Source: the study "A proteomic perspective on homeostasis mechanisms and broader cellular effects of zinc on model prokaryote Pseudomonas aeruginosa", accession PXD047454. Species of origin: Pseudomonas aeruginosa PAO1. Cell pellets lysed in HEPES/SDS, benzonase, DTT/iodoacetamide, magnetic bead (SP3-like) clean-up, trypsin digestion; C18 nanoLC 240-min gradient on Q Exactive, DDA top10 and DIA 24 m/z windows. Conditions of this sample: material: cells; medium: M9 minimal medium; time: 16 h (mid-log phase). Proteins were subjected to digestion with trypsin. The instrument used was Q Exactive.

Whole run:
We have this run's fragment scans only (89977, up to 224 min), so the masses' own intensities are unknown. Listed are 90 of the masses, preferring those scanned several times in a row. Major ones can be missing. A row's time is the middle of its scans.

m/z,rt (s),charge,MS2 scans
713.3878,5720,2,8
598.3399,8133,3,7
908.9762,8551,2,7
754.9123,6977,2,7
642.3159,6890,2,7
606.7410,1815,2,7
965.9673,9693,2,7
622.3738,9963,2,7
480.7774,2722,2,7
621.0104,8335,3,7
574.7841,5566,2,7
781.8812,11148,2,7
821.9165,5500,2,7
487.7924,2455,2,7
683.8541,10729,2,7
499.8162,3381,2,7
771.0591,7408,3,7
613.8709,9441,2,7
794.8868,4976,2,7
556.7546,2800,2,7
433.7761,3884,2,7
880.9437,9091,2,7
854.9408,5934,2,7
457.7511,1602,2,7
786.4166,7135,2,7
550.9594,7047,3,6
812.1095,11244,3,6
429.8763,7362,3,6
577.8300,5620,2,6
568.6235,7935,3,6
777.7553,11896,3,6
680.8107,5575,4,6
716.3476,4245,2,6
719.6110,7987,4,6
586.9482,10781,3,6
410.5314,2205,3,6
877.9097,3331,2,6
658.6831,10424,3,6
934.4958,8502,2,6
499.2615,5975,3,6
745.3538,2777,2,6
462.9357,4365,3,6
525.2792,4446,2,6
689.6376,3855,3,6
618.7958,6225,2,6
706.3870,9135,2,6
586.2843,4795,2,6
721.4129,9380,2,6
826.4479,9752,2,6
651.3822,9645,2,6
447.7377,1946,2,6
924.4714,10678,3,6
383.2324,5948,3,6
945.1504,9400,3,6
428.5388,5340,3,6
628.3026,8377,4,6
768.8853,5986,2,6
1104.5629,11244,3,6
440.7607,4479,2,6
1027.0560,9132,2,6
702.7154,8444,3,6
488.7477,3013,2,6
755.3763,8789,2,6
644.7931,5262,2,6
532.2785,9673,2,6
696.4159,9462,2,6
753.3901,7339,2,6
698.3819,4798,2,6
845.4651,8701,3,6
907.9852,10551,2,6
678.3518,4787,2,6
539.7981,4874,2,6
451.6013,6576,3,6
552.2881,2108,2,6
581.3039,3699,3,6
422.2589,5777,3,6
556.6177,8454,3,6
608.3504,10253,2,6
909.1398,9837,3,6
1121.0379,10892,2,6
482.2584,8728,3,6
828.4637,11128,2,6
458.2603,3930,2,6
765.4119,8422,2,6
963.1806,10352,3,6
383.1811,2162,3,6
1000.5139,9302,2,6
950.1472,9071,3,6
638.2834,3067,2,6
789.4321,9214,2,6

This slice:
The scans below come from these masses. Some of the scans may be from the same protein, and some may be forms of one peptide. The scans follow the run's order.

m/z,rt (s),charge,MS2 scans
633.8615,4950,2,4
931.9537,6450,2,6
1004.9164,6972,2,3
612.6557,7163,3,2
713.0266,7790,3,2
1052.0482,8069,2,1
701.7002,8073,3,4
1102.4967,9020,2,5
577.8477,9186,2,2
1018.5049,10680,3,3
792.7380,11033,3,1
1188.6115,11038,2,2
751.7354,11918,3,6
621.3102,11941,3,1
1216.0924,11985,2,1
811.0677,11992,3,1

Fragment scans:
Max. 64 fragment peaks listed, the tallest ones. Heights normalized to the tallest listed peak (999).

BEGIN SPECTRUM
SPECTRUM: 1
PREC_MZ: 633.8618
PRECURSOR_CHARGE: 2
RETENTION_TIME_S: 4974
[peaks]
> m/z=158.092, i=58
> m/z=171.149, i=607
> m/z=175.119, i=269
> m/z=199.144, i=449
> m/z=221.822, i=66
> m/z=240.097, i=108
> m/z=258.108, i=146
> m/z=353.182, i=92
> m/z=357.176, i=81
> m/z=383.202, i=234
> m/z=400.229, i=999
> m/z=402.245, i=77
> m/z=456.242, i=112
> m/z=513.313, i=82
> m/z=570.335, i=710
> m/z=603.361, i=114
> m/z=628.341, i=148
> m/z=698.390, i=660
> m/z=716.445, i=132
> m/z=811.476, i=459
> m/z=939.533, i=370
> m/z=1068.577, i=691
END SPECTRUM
Leading candidate: VVEQLQGLPQR (99%)
Marked peaks: 175.119 [y1 +R], 400.229 [y3 +PQ], 513.313 [y4 +L], 570.335 [y5 +G], 698.390 [y6 +Q], 811.476 [y7 +L], 939.533 [y8 +Q], 1068.577 [y9 +E], 199.144 [b2 +VV], 456.242 [b4 +EQ], 158.092 [y1-NH3], 383.202 [y3-NH3], 171.149 [a2], 240.097 [EQ-H2O internal], 258.108 [EQ internal], 357.176 [VEQ internal]

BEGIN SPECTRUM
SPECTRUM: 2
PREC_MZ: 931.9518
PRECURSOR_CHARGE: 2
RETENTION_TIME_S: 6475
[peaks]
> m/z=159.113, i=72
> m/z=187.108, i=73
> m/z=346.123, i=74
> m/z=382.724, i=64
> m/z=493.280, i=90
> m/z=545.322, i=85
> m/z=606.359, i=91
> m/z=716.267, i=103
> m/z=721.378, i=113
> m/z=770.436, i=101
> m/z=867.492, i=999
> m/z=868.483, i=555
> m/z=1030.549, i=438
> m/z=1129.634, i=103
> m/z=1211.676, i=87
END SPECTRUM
Leading candidate: SVSDSEEVYPPQAVLDK (90%)
Marked peaks: 545.322 [y5], 770.436 [y7 +PQ], 867.492 [y8 +P], 1030.549 [y9 +Y], 1129.634 [y10 +V], 187.108 [b2 +SV], 716.267 [b7-H2O], 159.113 [a2], 346.123 [SEE internal], 606.359 [PPQAVL internal]

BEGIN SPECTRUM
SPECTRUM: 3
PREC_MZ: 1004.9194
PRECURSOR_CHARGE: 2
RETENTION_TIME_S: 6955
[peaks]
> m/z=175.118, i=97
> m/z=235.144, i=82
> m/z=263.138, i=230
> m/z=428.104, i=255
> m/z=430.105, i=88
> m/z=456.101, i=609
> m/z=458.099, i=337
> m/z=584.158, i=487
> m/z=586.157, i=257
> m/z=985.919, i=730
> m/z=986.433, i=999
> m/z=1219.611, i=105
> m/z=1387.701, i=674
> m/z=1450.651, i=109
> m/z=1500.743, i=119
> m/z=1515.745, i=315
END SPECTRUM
Leading candidate: unassigned

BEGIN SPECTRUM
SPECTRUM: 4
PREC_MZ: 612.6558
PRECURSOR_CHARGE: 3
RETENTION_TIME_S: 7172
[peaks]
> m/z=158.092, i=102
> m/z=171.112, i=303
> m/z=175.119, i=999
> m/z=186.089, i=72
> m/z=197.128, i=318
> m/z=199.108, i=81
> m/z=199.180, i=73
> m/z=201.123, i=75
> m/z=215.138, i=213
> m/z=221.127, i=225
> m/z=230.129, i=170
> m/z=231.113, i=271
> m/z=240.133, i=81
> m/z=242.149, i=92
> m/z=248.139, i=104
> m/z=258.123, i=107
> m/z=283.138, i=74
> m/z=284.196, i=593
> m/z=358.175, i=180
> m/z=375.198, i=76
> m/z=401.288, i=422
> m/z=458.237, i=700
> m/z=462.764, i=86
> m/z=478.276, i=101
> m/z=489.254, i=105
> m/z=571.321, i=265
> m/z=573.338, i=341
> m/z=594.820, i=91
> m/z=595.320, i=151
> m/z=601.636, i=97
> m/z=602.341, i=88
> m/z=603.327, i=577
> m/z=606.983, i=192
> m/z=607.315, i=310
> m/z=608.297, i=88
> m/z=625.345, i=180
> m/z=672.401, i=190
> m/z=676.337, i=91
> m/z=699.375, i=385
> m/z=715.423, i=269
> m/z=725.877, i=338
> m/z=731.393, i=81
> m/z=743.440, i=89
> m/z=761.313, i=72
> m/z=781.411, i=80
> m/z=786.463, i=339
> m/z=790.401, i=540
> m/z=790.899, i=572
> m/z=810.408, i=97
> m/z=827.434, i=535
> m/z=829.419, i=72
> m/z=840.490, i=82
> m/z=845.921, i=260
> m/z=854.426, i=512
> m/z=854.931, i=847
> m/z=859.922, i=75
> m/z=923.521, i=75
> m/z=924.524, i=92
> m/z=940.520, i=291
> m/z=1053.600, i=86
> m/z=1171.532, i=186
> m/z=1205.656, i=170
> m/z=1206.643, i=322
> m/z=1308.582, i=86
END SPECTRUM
Leading candidate: QFVAGQPANHALLWGAR (90%)
Marked peaks: 175.119 [y1 +R], 489.254 [y4 +WGA], 602.341 [y5 +L], 715.423 [y6 +L], 786.463 [y7 +A], 923.521 [y8 +H], 1205.656 [y11 +PAN], 603.327 [y11(2+)], 731.393 [y14(2+) +AGQ], 375.198 [b3 +QFV], 158.092 [y1-NH3], 594.820 [y11-NH3(2+)], 258.123 [b2-H2O], 358.175 [b3-NH3], 781.411 [b8-H2O], 248.139 [a2], 606.983 [precursor-NH3(3+)], 283.138 [GQP internal], 607.315 [precursor-NH3(3+)+i]

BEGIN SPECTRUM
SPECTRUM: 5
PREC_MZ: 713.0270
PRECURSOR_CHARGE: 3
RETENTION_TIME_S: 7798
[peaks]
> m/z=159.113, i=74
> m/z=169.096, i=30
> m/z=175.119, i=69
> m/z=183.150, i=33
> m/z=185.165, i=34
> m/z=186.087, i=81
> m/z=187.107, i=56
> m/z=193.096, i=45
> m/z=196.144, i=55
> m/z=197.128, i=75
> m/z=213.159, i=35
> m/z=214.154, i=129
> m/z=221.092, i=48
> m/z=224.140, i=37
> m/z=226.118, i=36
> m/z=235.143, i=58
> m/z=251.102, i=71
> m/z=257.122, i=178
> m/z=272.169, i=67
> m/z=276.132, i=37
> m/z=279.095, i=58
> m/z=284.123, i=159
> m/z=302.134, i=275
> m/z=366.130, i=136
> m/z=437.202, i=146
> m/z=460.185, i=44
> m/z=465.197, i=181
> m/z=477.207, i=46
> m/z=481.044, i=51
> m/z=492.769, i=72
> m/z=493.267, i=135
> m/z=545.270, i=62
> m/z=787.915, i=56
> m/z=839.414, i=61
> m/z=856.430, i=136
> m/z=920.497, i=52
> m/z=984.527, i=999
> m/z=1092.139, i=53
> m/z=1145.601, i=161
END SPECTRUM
Leading candidate: VSDYVGYANAIPGARPLMDK (60%); else another sequence or form (40%)
Marked peaks: 984.527 [y9], 492.769 [y9(2+)], 187.107 [b2 +VS], 302.134 [b3 +D], 465.197 [b4 +Y], 169.096 [b2-H2O], 284.123 [b3-H2O], 159.113 [a2], 437.202 [a4], 186.087 [AN internal], 193.096 [GY-CO internal], 221.092 [GY internal], 226.118 [PGA internal], 251.102 [DY-CO internal], 257.122 [ANA internal], 279.095 [DY internal], 366.130 [SDY internal]

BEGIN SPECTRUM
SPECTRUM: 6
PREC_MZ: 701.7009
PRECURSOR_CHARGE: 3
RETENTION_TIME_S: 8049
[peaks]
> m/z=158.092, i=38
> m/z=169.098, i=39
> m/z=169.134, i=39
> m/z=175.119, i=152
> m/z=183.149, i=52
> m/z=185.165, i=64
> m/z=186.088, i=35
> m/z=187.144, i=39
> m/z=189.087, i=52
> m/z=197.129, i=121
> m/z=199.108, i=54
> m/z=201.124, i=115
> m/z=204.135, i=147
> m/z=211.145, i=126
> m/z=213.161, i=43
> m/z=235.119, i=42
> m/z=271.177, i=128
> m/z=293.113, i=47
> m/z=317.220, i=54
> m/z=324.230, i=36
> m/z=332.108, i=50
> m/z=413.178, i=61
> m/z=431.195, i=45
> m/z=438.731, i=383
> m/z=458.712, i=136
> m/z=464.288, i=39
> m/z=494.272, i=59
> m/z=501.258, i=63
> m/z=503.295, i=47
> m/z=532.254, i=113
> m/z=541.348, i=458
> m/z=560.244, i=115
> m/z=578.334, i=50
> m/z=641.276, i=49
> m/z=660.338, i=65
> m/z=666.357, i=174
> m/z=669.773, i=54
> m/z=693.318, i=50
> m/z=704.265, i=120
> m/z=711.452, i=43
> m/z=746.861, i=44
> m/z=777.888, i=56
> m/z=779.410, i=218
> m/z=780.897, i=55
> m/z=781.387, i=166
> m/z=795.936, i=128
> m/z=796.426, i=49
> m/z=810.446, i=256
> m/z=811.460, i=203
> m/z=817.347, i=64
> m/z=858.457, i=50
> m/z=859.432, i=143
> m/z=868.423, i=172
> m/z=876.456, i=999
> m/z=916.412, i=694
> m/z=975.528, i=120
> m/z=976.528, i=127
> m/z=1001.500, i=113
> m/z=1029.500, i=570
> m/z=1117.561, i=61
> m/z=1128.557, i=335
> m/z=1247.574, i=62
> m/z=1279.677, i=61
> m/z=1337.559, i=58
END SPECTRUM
Leading candidate: LVSGHSGYDIVVPSNNFLGK (99%)
Marked peaks: 204.135 [y2 +GK], 317.220 [y3 +L], 464.288 [y4 +F], 578.334 [y5 +N], 779.410 [y7 +SN], 876.456 [y8 +P], 438.731 [y8(2+)], 975.528 [y9 +V], 213.161 [b2 +LV], 494.272 [b5 +SGH], 916.412 [b9], 458.712 [b9(2+)], 1029.500 [b10 +I], 1128.557 [b11 +V], 858.457 [y8-H2O], 859.432 [y8-NH3], 185.165 [a2], 1001.500 [a10], 169.134 [VP-CO internal], 197.129 [VP internal], 413.178 [PSNN internal], 560.244 [PSNNF internal], 976.528 [y9+i]

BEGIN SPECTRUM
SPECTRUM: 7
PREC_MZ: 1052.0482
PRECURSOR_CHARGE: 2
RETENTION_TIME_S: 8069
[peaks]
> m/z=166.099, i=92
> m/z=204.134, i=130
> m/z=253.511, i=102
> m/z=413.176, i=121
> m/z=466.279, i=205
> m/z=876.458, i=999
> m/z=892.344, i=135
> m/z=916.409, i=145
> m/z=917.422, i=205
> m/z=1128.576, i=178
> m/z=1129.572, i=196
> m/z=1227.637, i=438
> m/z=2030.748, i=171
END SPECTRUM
The same neutral mass as scan 6, at another charge and at about the same time. The peaks in common include that scan's b9, b11, y2 and y8.
Leading candidate: LVSGHSGYDIVVPSNNFLGK (60%); else another sequence or form (40%)
Marked peaks: 204.134 [y2 +GK], 876.458 [y8], 916.409 [b9], 1128.576 [b11 +IV], 1227.637 [b12 +V], 413.176 [PSNN internal], 1129.572 [b11+i]

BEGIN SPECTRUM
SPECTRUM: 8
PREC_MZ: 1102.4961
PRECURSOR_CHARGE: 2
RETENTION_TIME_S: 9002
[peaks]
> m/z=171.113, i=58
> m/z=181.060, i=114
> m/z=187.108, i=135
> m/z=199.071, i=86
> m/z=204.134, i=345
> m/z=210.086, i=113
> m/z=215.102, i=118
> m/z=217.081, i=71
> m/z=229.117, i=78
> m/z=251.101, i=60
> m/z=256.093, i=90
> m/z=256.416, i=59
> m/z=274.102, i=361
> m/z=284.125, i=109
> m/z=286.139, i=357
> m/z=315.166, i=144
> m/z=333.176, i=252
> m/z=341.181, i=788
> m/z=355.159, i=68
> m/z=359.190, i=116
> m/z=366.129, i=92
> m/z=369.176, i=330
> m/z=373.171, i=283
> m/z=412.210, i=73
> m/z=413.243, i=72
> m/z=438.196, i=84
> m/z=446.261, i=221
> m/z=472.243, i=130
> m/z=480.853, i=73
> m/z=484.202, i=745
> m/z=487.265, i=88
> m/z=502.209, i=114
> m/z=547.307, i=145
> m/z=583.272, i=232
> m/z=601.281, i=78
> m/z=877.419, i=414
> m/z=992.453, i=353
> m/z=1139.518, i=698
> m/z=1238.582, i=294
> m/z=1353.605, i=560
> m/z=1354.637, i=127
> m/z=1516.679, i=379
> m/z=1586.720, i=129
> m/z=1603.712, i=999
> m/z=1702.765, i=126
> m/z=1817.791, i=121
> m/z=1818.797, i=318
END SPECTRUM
Leading candidate: ESGIDVSYDVFDSNETLEGK (99%)
Marked peaks: 204.134 [y2 +GK], 333.176 [y3 +E], 446.261 [y4 +L], 547.307 [y5 +T], 877.419 [y8 +SNE], 992.453 [y9 +D], 1139.518 [y10 +F], 1238.582 [y11 +V], 1353.605 [y12 +D], 1516.679 [y13 +Y], 1603.712 [y14 +S], 1702.765 [y15 +V], 1817.791 [y16 +D], 217.081 [b2 +ES], 274.102 [b3 +G], 502.209 [b5 +ID], 601.281 [b6 +V], 187.108 [y2-NH3], 315.166 [y3-H2O], 199.071 [b2-H2O], 256.093 [b3-H2O], 369.176 [b4-H2O], 484.202 [b5-H2O], 583.272 [b6-H2O], 171.113 [GI internal], 215.102 [DV internal], 229.117 [ID internal], 251.101 [SY internal], 286.139 [GID internal], 366.129 [SYD internal], 373.171 [SGID internal]

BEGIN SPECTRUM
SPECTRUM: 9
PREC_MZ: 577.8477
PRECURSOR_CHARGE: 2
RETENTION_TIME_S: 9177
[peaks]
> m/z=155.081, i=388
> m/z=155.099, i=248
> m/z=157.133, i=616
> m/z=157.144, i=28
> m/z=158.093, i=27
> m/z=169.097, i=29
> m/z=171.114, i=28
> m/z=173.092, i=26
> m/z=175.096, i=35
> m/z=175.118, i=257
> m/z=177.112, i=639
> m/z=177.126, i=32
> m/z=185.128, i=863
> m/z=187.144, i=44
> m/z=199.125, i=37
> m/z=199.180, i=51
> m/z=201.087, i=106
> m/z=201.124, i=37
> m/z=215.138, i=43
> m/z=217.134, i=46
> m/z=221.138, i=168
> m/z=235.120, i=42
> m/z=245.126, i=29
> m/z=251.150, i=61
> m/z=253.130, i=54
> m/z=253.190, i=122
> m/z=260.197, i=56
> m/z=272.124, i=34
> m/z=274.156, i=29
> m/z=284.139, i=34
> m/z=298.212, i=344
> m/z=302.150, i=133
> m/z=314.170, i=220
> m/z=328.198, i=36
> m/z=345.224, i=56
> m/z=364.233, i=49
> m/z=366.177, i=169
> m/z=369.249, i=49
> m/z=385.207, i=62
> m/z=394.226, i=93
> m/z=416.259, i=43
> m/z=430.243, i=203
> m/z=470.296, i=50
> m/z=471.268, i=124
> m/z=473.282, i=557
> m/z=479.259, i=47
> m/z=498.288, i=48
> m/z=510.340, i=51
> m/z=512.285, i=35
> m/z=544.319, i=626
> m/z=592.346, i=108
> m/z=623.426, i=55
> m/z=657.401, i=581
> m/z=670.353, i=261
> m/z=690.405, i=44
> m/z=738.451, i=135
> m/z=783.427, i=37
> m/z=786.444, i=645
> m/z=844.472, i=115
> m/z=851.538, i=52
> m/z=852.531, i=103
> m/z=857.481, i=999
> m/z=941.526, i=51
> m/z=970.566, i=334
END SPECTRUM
Leading candidate: ALLAELAGAGLR (99%)
Marked peaks: 175.118 [y1 +R], 345.224 [y3 +GL], 416.259 [y4 +A], 473.282 [y5 +G], 544.319 [y6 +A], 657.401 [y7 +L], 786.444 [y8 +E], 857.481 [y9 +A], 970.566 [y10 +L], 185.128 [b2 +AL], 298.212 [b3 +L], 369.249 [b4 +A], 498.288 [b5 +E], 158.093 [y1-NH3], 328.198 [y3-NH3], 157.133 [a2], 470.296 [a5], 171.114 [GL internal], 173.092 [AE-CO internal], 201.087 [AE internal], 314.170 [LAE internal], 385.207 [AELA internal]

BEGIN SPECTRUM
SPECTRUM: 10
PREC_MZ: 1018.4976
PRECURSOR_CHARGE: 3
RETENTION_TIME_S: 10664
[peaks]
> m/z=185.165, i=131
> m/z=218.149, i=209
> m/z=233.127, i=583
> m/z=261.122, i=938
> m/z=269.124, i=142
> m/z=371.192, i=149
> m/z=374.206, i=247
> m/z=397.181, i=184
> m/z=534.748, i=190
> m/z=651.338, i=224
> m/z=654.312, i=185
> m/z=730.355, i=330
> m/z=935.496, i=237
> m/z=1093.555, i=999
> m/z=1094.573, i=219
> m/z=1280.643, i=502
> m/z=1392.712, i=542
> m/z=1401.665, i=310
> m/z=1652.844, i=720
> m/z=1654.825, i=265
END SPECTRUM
Leading candidate: QLEVSDPGNQYAVPYLWGTNGIGYNVAK (90%)
Marked peaks: 218.149 [y2 +AK], 651.338 [y6], 935.496 [y9 +NGI], 1093.555 [y11 +GT], 1392.712 [y13 +LW], 1652.844 [y15 +PY], 371.192 [b3 +QLE], 1401.665 [b13], 374.206 [y7-NH3(2+)], 654.312 [b6-H2O], 233.127 [PY-CO internal], 261.122 [PY internal], 269.124 [PGN internal], 397.181 [PGNQ internal]

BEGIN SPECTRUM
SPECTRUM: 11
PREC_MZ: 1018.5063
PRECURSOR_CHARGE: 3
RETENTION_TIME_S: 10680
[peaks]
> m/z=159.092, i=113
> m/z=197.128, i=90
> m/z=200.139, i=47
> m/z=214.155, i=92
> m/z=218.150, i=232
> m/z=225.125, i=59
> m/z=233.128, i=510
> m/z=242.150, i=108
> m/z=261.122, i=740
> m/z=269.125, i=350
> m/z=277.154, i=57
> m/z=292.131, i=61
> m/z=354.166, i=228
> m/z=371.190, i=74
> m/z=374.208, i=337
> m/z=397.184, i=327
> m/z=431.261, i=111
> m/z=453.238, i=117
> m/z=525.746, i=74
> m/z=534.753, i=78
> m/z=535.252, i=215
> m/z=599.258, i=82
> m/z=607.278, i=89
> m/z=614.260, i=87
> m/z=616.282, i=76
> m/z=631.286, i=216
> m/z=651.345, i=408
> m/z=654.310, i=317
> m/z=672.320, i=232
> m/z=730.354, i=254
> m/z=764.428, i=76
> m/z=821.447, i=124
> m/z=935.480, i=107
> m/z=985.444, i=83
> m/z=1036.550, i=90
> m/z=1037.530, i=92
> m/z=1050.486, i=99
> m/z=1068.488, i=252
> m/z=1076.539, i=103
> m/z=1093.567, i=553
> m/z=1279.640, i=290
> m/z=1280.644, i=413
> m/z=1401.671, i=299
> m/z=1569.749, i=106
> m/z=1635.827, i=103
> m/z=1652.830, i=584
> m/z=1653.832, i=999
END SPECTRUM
The same precursor as scan 10 and at about the same time. Recurring here: that scan's b3, b13, y2, y6, y9, y11 and y15.
Leading candidate: QLEVSDPGNQYAVPYLWGTNGIGYNVAK (99%)
Marked peaks: 218.150 [y2 +AK], 431.261 [y4 +NV], 651.345 [y6 +GY], 764.428 [y7 +I], 821.447 [y8 +G], 935.480 [y9 +N], 1036.550 [y10 +T], 1093.567 [y11 +G], 1279.640 [y12 +W], 1652.830 [y15 +PYL], 242.150 [b2 +QL], 371.190 [b3 +E], 672.320 [b6 +VSD], 1068.488 [b10], 1401.671 [b13 +YAV], 200.139 [y2-H2O], 374.208 [y7-NH3(2+)], 1076.539 [y11-NH3], 1635.827 [y15-NH3], 225.125 [b2-NH3], 354.166 [b3-NH3], 453.238 [b4-NH3], 654.310 [b6-H2O], 1050.486 [b10-H2O], 214.155 [a2], 197.128 [VP internal], 233.128 [PY-CO internal], 261.122 [PY internal], 269.125 [PGN internal], 277.154 [YL internal], 292.131 [QY internal], 397.184 [PGNQ internal], 631.286 [PGNQYA internal], 159.092 [Imm-W], 1280.644 [y12+i], 1653.832 [y15+i]

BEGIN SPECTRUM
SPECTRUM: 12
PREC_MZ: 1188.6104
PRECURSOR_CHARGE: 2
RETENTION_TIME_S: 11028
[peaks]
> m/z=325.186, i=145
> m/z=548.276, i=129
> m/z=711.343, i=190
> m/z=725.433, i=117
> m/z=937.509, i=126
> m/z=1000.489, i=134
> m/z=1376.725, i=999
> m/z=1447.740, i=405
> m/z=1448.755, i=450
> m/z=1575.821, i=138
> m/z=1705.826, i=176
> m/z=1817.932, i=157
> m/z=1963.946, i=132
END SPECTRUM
Leading candidate: SVLDGSLEQAPENVLLYATSNR (90%)
Marked peaks: 548.276 [y5], 711.343 [y6 +Y], 937.509 [y8 +LL], 1376.725 [y12], 1447.740 [y13 +A], 1575.821 [y14 +Q], 1817.932 [y16 +LE], 1000.489 [b10], 1448.755 [y13+i]

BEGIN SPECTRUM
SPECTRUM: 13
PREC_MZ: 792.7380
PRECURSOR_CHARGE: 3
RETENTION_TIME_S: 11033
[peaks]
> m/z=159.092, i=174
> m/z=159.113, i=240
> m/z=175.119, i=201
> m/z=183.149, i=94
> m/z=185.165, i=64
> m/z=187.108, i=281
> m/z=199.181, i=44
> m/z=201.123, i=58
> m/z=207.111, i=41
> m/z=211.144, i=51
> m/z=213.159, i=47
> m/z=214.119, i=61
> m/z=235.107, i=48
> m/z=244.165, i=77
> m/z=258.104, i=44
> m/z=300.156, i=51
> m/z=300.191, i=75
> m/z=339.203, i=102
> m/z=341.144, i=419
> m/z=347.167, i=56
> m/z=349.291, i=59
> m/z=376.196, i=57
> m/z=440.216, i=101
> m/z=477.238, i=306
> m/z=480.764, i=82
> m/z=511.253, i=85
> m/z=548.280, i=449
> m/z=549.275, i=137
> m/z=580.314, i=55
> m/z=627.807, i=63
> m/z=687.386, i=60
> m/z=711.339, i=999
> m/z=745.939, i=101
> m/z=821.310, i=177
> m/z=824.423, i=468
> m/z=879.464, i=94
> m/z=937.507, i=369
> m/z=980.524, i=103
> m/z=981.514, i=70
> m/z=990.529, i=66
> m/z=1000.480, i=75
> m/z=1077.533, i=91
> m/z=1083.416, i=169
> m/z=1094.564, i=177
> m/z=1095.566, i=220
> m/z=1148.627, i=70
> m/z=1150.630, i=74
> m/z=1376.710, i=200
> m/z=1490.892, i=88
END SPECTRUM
Same neutral mass as scan 12, at another charge and at about the same time. The peaks in common include that scan's b10, y5, y6, y8 and y12.
Leading candidate: SVLDGSLEQAPENVLLYATSNR (99%)
Marked peaks: 175.119 [y1 +R], 376.196 [y3 +SN], 477.238 [y4 +T], 548.280 [y5 +A], 711.339 [y6 +Y], 824.423 [y7 +L], 937.507 [y8 +L], 1150.630 [y10 +NV], 1376.710 [y12 +PE], 981.514 [y18(2+)], 1095.566 [y20(2+) +LD], 187.108 [b2 +SV], 300.191 [b3 +L], 1000.480 [b10], 347.167 [y6-H2O(2+)], 159.113 [a2], 185.165 [VL-CO internal], 201.123 [SL internal], 207.111 [YA-CO internal], 213.159 [VL internal], 214.119 [NV internal], 235.107 [YA internal], 341.144 [PEN internal], 440.216 [PENV internal]

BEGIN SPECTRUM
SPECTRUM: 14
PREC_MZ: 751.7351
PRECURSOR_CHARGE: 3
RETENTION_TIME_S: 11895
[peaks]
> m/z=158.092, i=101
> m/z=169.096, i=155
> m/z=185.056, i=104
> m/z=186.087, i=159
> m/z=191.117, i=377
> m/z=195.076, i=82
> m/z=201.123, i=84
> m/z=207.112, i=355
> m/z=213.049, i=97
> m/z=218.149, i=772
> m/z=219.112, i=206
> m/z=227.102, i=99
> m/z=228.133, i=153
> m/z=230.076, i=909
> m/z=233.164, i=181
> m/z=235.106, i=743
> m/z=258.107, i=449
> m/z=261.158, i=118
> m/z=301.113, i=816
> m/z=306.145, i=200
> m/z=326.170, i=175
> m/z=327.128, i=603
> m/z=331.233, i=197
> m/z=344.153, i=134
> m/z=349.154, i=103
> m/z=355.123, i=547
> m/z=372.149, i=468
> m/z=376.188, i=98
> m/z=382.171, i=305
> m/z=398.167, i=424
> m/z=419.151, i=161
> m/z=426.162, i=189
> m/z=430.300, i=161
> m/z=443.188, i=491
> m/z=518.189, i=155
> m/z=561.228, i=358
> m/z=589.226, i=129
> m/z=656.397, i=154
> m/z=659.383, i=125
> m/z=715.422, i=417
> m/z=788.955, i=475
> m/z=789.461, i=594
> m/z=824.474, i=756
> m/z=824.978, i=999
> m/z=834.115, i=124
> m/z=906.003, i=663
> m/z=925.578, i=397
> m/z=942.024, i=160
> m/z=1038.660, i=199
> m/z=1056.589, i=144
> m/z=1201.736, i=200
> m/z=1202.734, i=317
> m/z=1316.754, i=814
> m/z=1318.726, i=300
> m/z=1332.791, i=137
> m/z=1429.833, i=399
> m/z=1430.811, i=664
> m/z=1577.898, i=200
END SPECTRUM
Leading candidate: AADNAYAFIDYLLRPEVIAK (99%)
Marked peaks: 218.149 [y2 +AK], 331.233 [y3 +I], 430.300 [y4 +V], 656.397 [y6 +PE], 925.578 [y8 +LR], 1038.660 [y9 +L], 1201.736 [y10 +Y], 1316.754 [y11 +D], 1429.833 [y12 +I], 715.422 [y12(2+)], 788.955 [y13(2+) +F], 824.474 [y14(2+) +A], 906.003 [y15(2+) +Y], 258.107 [b3 +AAD], 372.149 [b4 +N], 443.188 [b5 +A], 201.123 [y2-NH3], 355.123 [b4-NH3], 426.162 [b5-NH3], 589.226 [b6-NH3], 344.153 [a4], 158.092 [NA-CO internal], 186.087 [NA internal], 191.117 [AF-CO internal], 207.112 [AY-CO internal], 219.112 [AF internal], 227.102 [PE internal], 230.076 [DN internal], 233.164 [FI-CO internal], 235.106 [AY internal], 261.158 [FI internal], 301.113 [ADN internal], 306.145 [AYA internal], 326.170 [PEV internal], 376.188 [FID internal], 382.171 [YAF internal], 789.461 [y13(2+)+i], 824.978 [y14(2+)+i]

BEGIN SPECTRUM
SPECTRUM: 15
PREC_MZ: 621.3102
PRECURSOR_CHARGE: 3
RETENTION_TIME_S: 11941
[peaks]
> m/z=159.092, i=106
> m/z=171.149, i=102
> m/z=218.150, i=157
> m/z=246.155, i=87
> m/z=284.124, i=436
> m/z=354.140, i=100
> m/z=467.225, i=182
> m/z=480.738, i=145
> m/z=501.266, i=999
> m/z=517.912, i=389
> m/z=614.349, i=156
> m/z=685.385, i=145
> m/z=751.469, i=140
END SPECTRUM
Leading candidate: EGANLWFDLMAIPADAK (90%)
Marked peaks: 218.150 [y2 +AK], 501.266 [y5 +PAD], 614.349 [y6 +I], 685.385 [y7 +A], 354.140 [b4-H2O], 467.225 [b5-H2O], 284.124 [PAD internal], 159.092 [Imm-W]

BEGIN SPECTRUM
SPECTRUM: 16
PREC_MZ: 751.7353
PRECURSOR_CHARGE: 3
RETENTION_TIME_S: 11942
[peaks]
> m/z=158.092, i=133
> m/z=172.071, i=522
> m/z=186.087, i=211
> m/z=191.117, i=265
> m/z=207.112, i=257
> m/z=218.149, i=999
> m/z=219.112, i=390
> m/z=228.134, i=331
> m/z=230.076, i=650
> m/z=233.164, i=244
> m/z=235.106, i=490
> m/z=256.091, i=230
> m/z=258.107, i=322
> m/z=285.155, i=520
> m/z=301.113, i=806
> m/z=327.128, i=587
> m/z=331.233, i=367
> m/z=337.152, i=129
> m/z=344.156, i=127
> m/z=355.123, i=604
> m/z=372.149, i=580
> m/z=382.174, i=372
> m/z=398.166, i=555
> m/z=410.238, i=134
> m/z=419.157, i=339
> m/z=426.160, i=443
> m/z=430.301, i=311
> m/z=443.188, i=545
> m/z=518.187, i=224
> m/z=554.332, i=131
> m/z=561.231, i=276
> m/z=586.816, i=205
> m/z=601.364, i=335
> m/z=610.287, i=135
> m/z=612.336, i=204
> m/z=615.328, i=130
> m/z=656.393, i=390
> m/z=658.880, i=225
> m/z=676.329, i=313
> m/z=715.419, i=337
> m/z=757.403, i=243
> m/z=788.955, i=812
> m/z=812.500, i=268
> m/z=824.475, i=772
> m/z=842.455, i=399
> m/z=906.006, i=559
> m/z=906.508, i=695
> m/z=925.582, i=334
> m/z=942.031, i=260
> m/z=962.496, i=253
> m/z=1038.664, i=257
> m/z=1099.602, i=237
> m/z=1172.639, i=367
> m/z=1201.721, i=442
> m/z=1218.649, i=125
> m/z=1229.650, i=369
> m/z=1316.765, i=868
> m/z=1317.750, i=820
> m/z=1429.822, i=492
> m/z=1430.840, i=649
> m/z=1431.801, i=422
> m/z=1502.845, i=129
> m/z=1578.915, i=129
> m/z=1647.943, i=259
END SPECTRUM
The same precursor as scan 14. Shared peaks include scan 14's y9, y10, y11, y12, y12(2+), y13(2+), y14(2+) and y15(2+).
Leading candidate: AADNAYAFIDYLLRPEVIAK (99%)
Marked peaks: 218.149 [y2 +AK], 331.233 [y3 +I], 430.301 [y4 +V], 656.393 [y6 +PE], 812.500 [y7 +R], 925.582 [y8 +L], 1038.664 [y9 +L], 1201.721 [y10 +Y], 601.364 [y10(2+)], 1316.765 [y11 +D], 658.880 [y11(2+)], 1429.822 [y12 +I], 715.419 [y12(2+)], 788.955 [y13(2+) +F], 1647.943 [y14 +A], 824.475 [y14(2+)], 906.006 [y15(2+) +Y], 258.107 [b3 +AAD], 372.149 [b4 +N], 443.188 [b5 +A], 355.123 [b4-NH3], 426.160 [b5-NH3], 344.156 [a4], 158.092 [NA-CO internal], 186.087 [NA internal], 191.117 [AF-CO internal], 207.112 [AY-CO internal], 219.112 [AF internal], 230.076 [DN internal], 235.106 [AY internal], 301.113 [ADN internal], 382.174 [YAF internal], 906.508 [y15(2+)+i]
Probably co-isolated: GNLVAVISDGTAILGLGNLGPLASKPVM(+15.99)EGK/4 at m/z 752.67, with 172.071 [b2], 285.155 [b3], 554.332 [b6], 676.329 [y6], 962.496 [y9], 1229.650 [y12]

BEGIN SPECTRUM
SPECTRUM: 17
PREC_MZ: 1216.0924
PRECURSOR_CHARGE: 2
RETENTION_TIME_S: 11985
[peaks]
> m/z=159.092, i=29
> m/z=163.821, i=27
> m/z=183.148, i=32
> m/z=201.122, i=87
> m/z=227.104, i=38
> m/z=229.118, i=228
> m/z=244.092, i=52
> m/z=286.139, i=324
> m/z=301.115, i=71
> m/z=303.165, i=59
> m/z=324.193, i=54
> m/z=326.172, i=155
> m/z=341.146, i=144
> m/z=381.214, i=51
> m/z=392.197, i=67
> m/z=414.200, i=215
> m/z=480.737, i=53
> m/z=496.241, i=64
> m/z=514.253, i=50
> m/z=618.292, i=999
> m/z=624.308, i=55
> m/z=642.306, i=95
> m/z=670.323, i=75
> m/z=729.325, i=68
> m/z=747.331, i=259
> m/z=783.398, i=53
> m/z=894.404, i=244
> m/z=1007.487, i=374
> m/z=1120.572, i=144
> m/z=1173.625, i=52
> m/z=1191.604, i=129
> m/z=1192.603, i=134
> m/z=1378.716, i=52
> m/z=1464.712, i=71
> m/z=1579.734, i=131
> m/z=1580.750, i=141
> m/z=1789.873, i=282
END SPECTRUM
Leading candidate: EVLGDQPIDSWAILFEPENMK (99%)
Marked peaks: 392.197 [y3 +NMK], 618.292 [y5 +PE], 747.331 [y6 +E], 894.404 [y7 +F], 1007.487 [y8 +L], 1120.572 [y9 +I], 1191.604 [y10 +A], 1464.712 [y12 +SW], 1579.734 [y13 +D], 1789.873 [y15 +PI], 229.118 [b2 +EV], 514.253 [b5 +LGD], 642.306 [b6 +Q], 729.325 [y6-H2O], 324.193 [b3-H2O], 381.214 [b4-H2O], 496.241 [b5-H2O], 624.308 [b6-H2O], 201.122 [a2], 227.104 [EP internal], 244.092 [DQ internal], 286.139 [LGD internal], 301.115 [GDQ internal], 326.172 [PID internal], 341.146 [DQP internal], 414.200 [LGDQ internal], 159.092 [Imm-W], 1192.603 [y10+i], 1580.750 [y13+i]

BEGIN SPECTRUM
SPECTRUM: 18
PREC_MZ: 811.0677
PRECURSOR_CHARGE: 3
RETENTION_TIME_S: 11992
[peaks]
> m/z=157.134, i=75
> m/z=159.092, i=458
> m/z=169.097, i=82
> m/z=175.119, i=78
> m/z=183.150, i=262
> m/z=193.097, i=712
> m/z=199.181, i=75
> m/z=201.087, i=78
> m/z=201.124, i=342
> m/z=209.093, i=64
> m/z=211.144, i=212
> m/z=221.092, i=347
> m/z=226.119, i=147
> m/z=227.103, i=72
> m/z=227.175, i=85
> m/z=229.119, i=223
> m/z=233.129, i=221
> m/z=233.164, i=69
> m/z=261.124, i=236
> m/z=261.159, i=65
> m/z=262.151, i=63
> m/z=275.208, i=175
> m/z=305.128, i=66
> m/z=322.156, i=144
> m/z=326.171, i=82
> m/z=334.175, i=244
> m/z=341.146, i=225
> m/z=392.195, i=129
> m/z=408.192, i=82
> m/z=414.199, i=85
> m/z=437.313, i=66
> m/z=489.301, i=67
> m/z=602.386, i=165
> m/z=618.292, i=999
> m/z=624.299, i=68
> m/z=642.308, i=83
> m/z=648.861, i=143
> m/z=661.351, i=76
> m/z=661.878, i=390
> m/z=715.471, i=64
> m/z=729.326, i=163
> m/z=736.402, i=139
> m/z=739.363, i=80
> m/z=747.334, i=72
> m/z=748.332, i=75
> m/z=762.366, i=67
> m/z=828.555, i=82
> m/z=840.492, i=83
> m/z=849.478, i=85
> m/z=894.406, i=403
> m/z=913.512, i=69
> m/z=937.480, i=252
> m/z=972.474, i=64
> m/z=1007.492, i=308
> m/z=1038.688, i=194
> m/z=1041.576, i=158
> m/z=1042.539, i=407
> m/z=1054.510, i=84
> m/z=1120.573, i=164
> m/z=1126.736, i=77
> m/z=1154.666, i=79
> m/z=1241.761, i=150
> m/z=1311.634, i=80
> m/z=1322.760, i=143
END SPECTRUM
The same neutral mass as scan 17, at another charge and at about the same time. The peaks in common include that scan's b2, b6, y3, y5, y6, y7, y8 and y9.
Leading candidate: EVLGDQPIDSWAILFEPENMK (99%)
Marked peaks: 392.195 [y3 +NMK], 261.124 [y4(2+) +E], 618.292 [y5 +P], 747.334 [y6 +E], 894.406 [y7 +F], 1007.492 [y8 +L], 1120.573 [y9 +I], 229.119 [b2 +EV], 642.308 [b6], 739.363 [b7 +P], 1054.510 [b10 +IDS], 1311.634 [b12 +WA], 729.326 [y6-H2O], 624.299 [b6-H2O], 201.124 [a2], 326.171 [PID internal], 341.146 [DQP internal], 414.199 [LGDQ internal], 159.092 [Imm-W]
Probably co-isolated: GYLSPYFVNKPDTMAAELDSPLLLLVDKK/4 at m/z 810.18, with 221.092 [b2], 275.208 [y2], 334.175 [b3], 489.301 [y4], 602.386 [y5], 715.471 [y6], 828.555 [y7], 1038.688 [y9]

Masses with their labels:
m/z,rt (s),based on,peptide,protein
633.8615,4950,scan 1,VVEQLQGLPQR,Uncharacterized protein (Q9I020)
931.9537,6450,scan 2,SVSDSEEVYPPQAVLDK,spuE
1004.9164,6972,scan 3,unlabelled,-
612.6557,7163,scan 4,QFVAGQPANHALLWGAR,Uncharacterized protein (Q9I020)
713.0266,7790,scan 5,VSDYVGYANAIPGARPLMDK (uncertain),"spuE, if the peptide is right"
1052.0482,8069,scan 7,LVSGHSGYDIVVPSNNFLGK (uncertain),"spuE, if the peptide is right"
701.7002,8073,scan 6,LVSGHSGYDIVVPSNNFLGK,spuE
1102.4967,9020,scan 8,ESGIDVSYDVFDSNETLEGK,spuE
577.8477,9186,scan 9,ALLAELAGAGLR,Uncharacterized protein (Q9I020)
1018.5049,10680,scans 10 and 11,QLEVSDPGNQYAVPYLWGTNGIGYNVAK,spuE
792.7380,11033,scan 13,SVLDGSLEQAPENVLLYATSNR,Uncharacterized protein (Q9I020)
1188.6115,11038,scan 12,SVLDGSLEQAPENVLLYATSNR,Uncharacterized protein (Q9I020)
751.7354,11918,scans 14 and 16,AADNAYAFIDYLLRPEVIAK,spuE
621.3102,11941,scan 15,EGANLWFDLMAIPADAK,spuE
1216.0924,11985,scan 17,EVLGDQPIDSWAILFEPENMK,spuE
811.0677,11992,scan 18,EVLGDQPIDSWAILFEPENMK,spuE

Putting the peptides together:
- Scans 1, 4, 9, 12 and 13: 4 peptides of Uncharacterized protein (PA2823, Q9I020). These scans cover residues 79-95, 105-116, 131-141 and 163-184 of its 296 residues.
- Scans 2, 6, 8, 10, 11, 14, 15, 16, 17 and 18: 7 peptides of Spermidine-binding periplasmic protein SpuE (spuE, Q9I6J0). These scans cover residues 49-88, 116-143, 146-166, 266-302 and 323-339 of its 365 residues. Scans 5 and 7 may belong here too.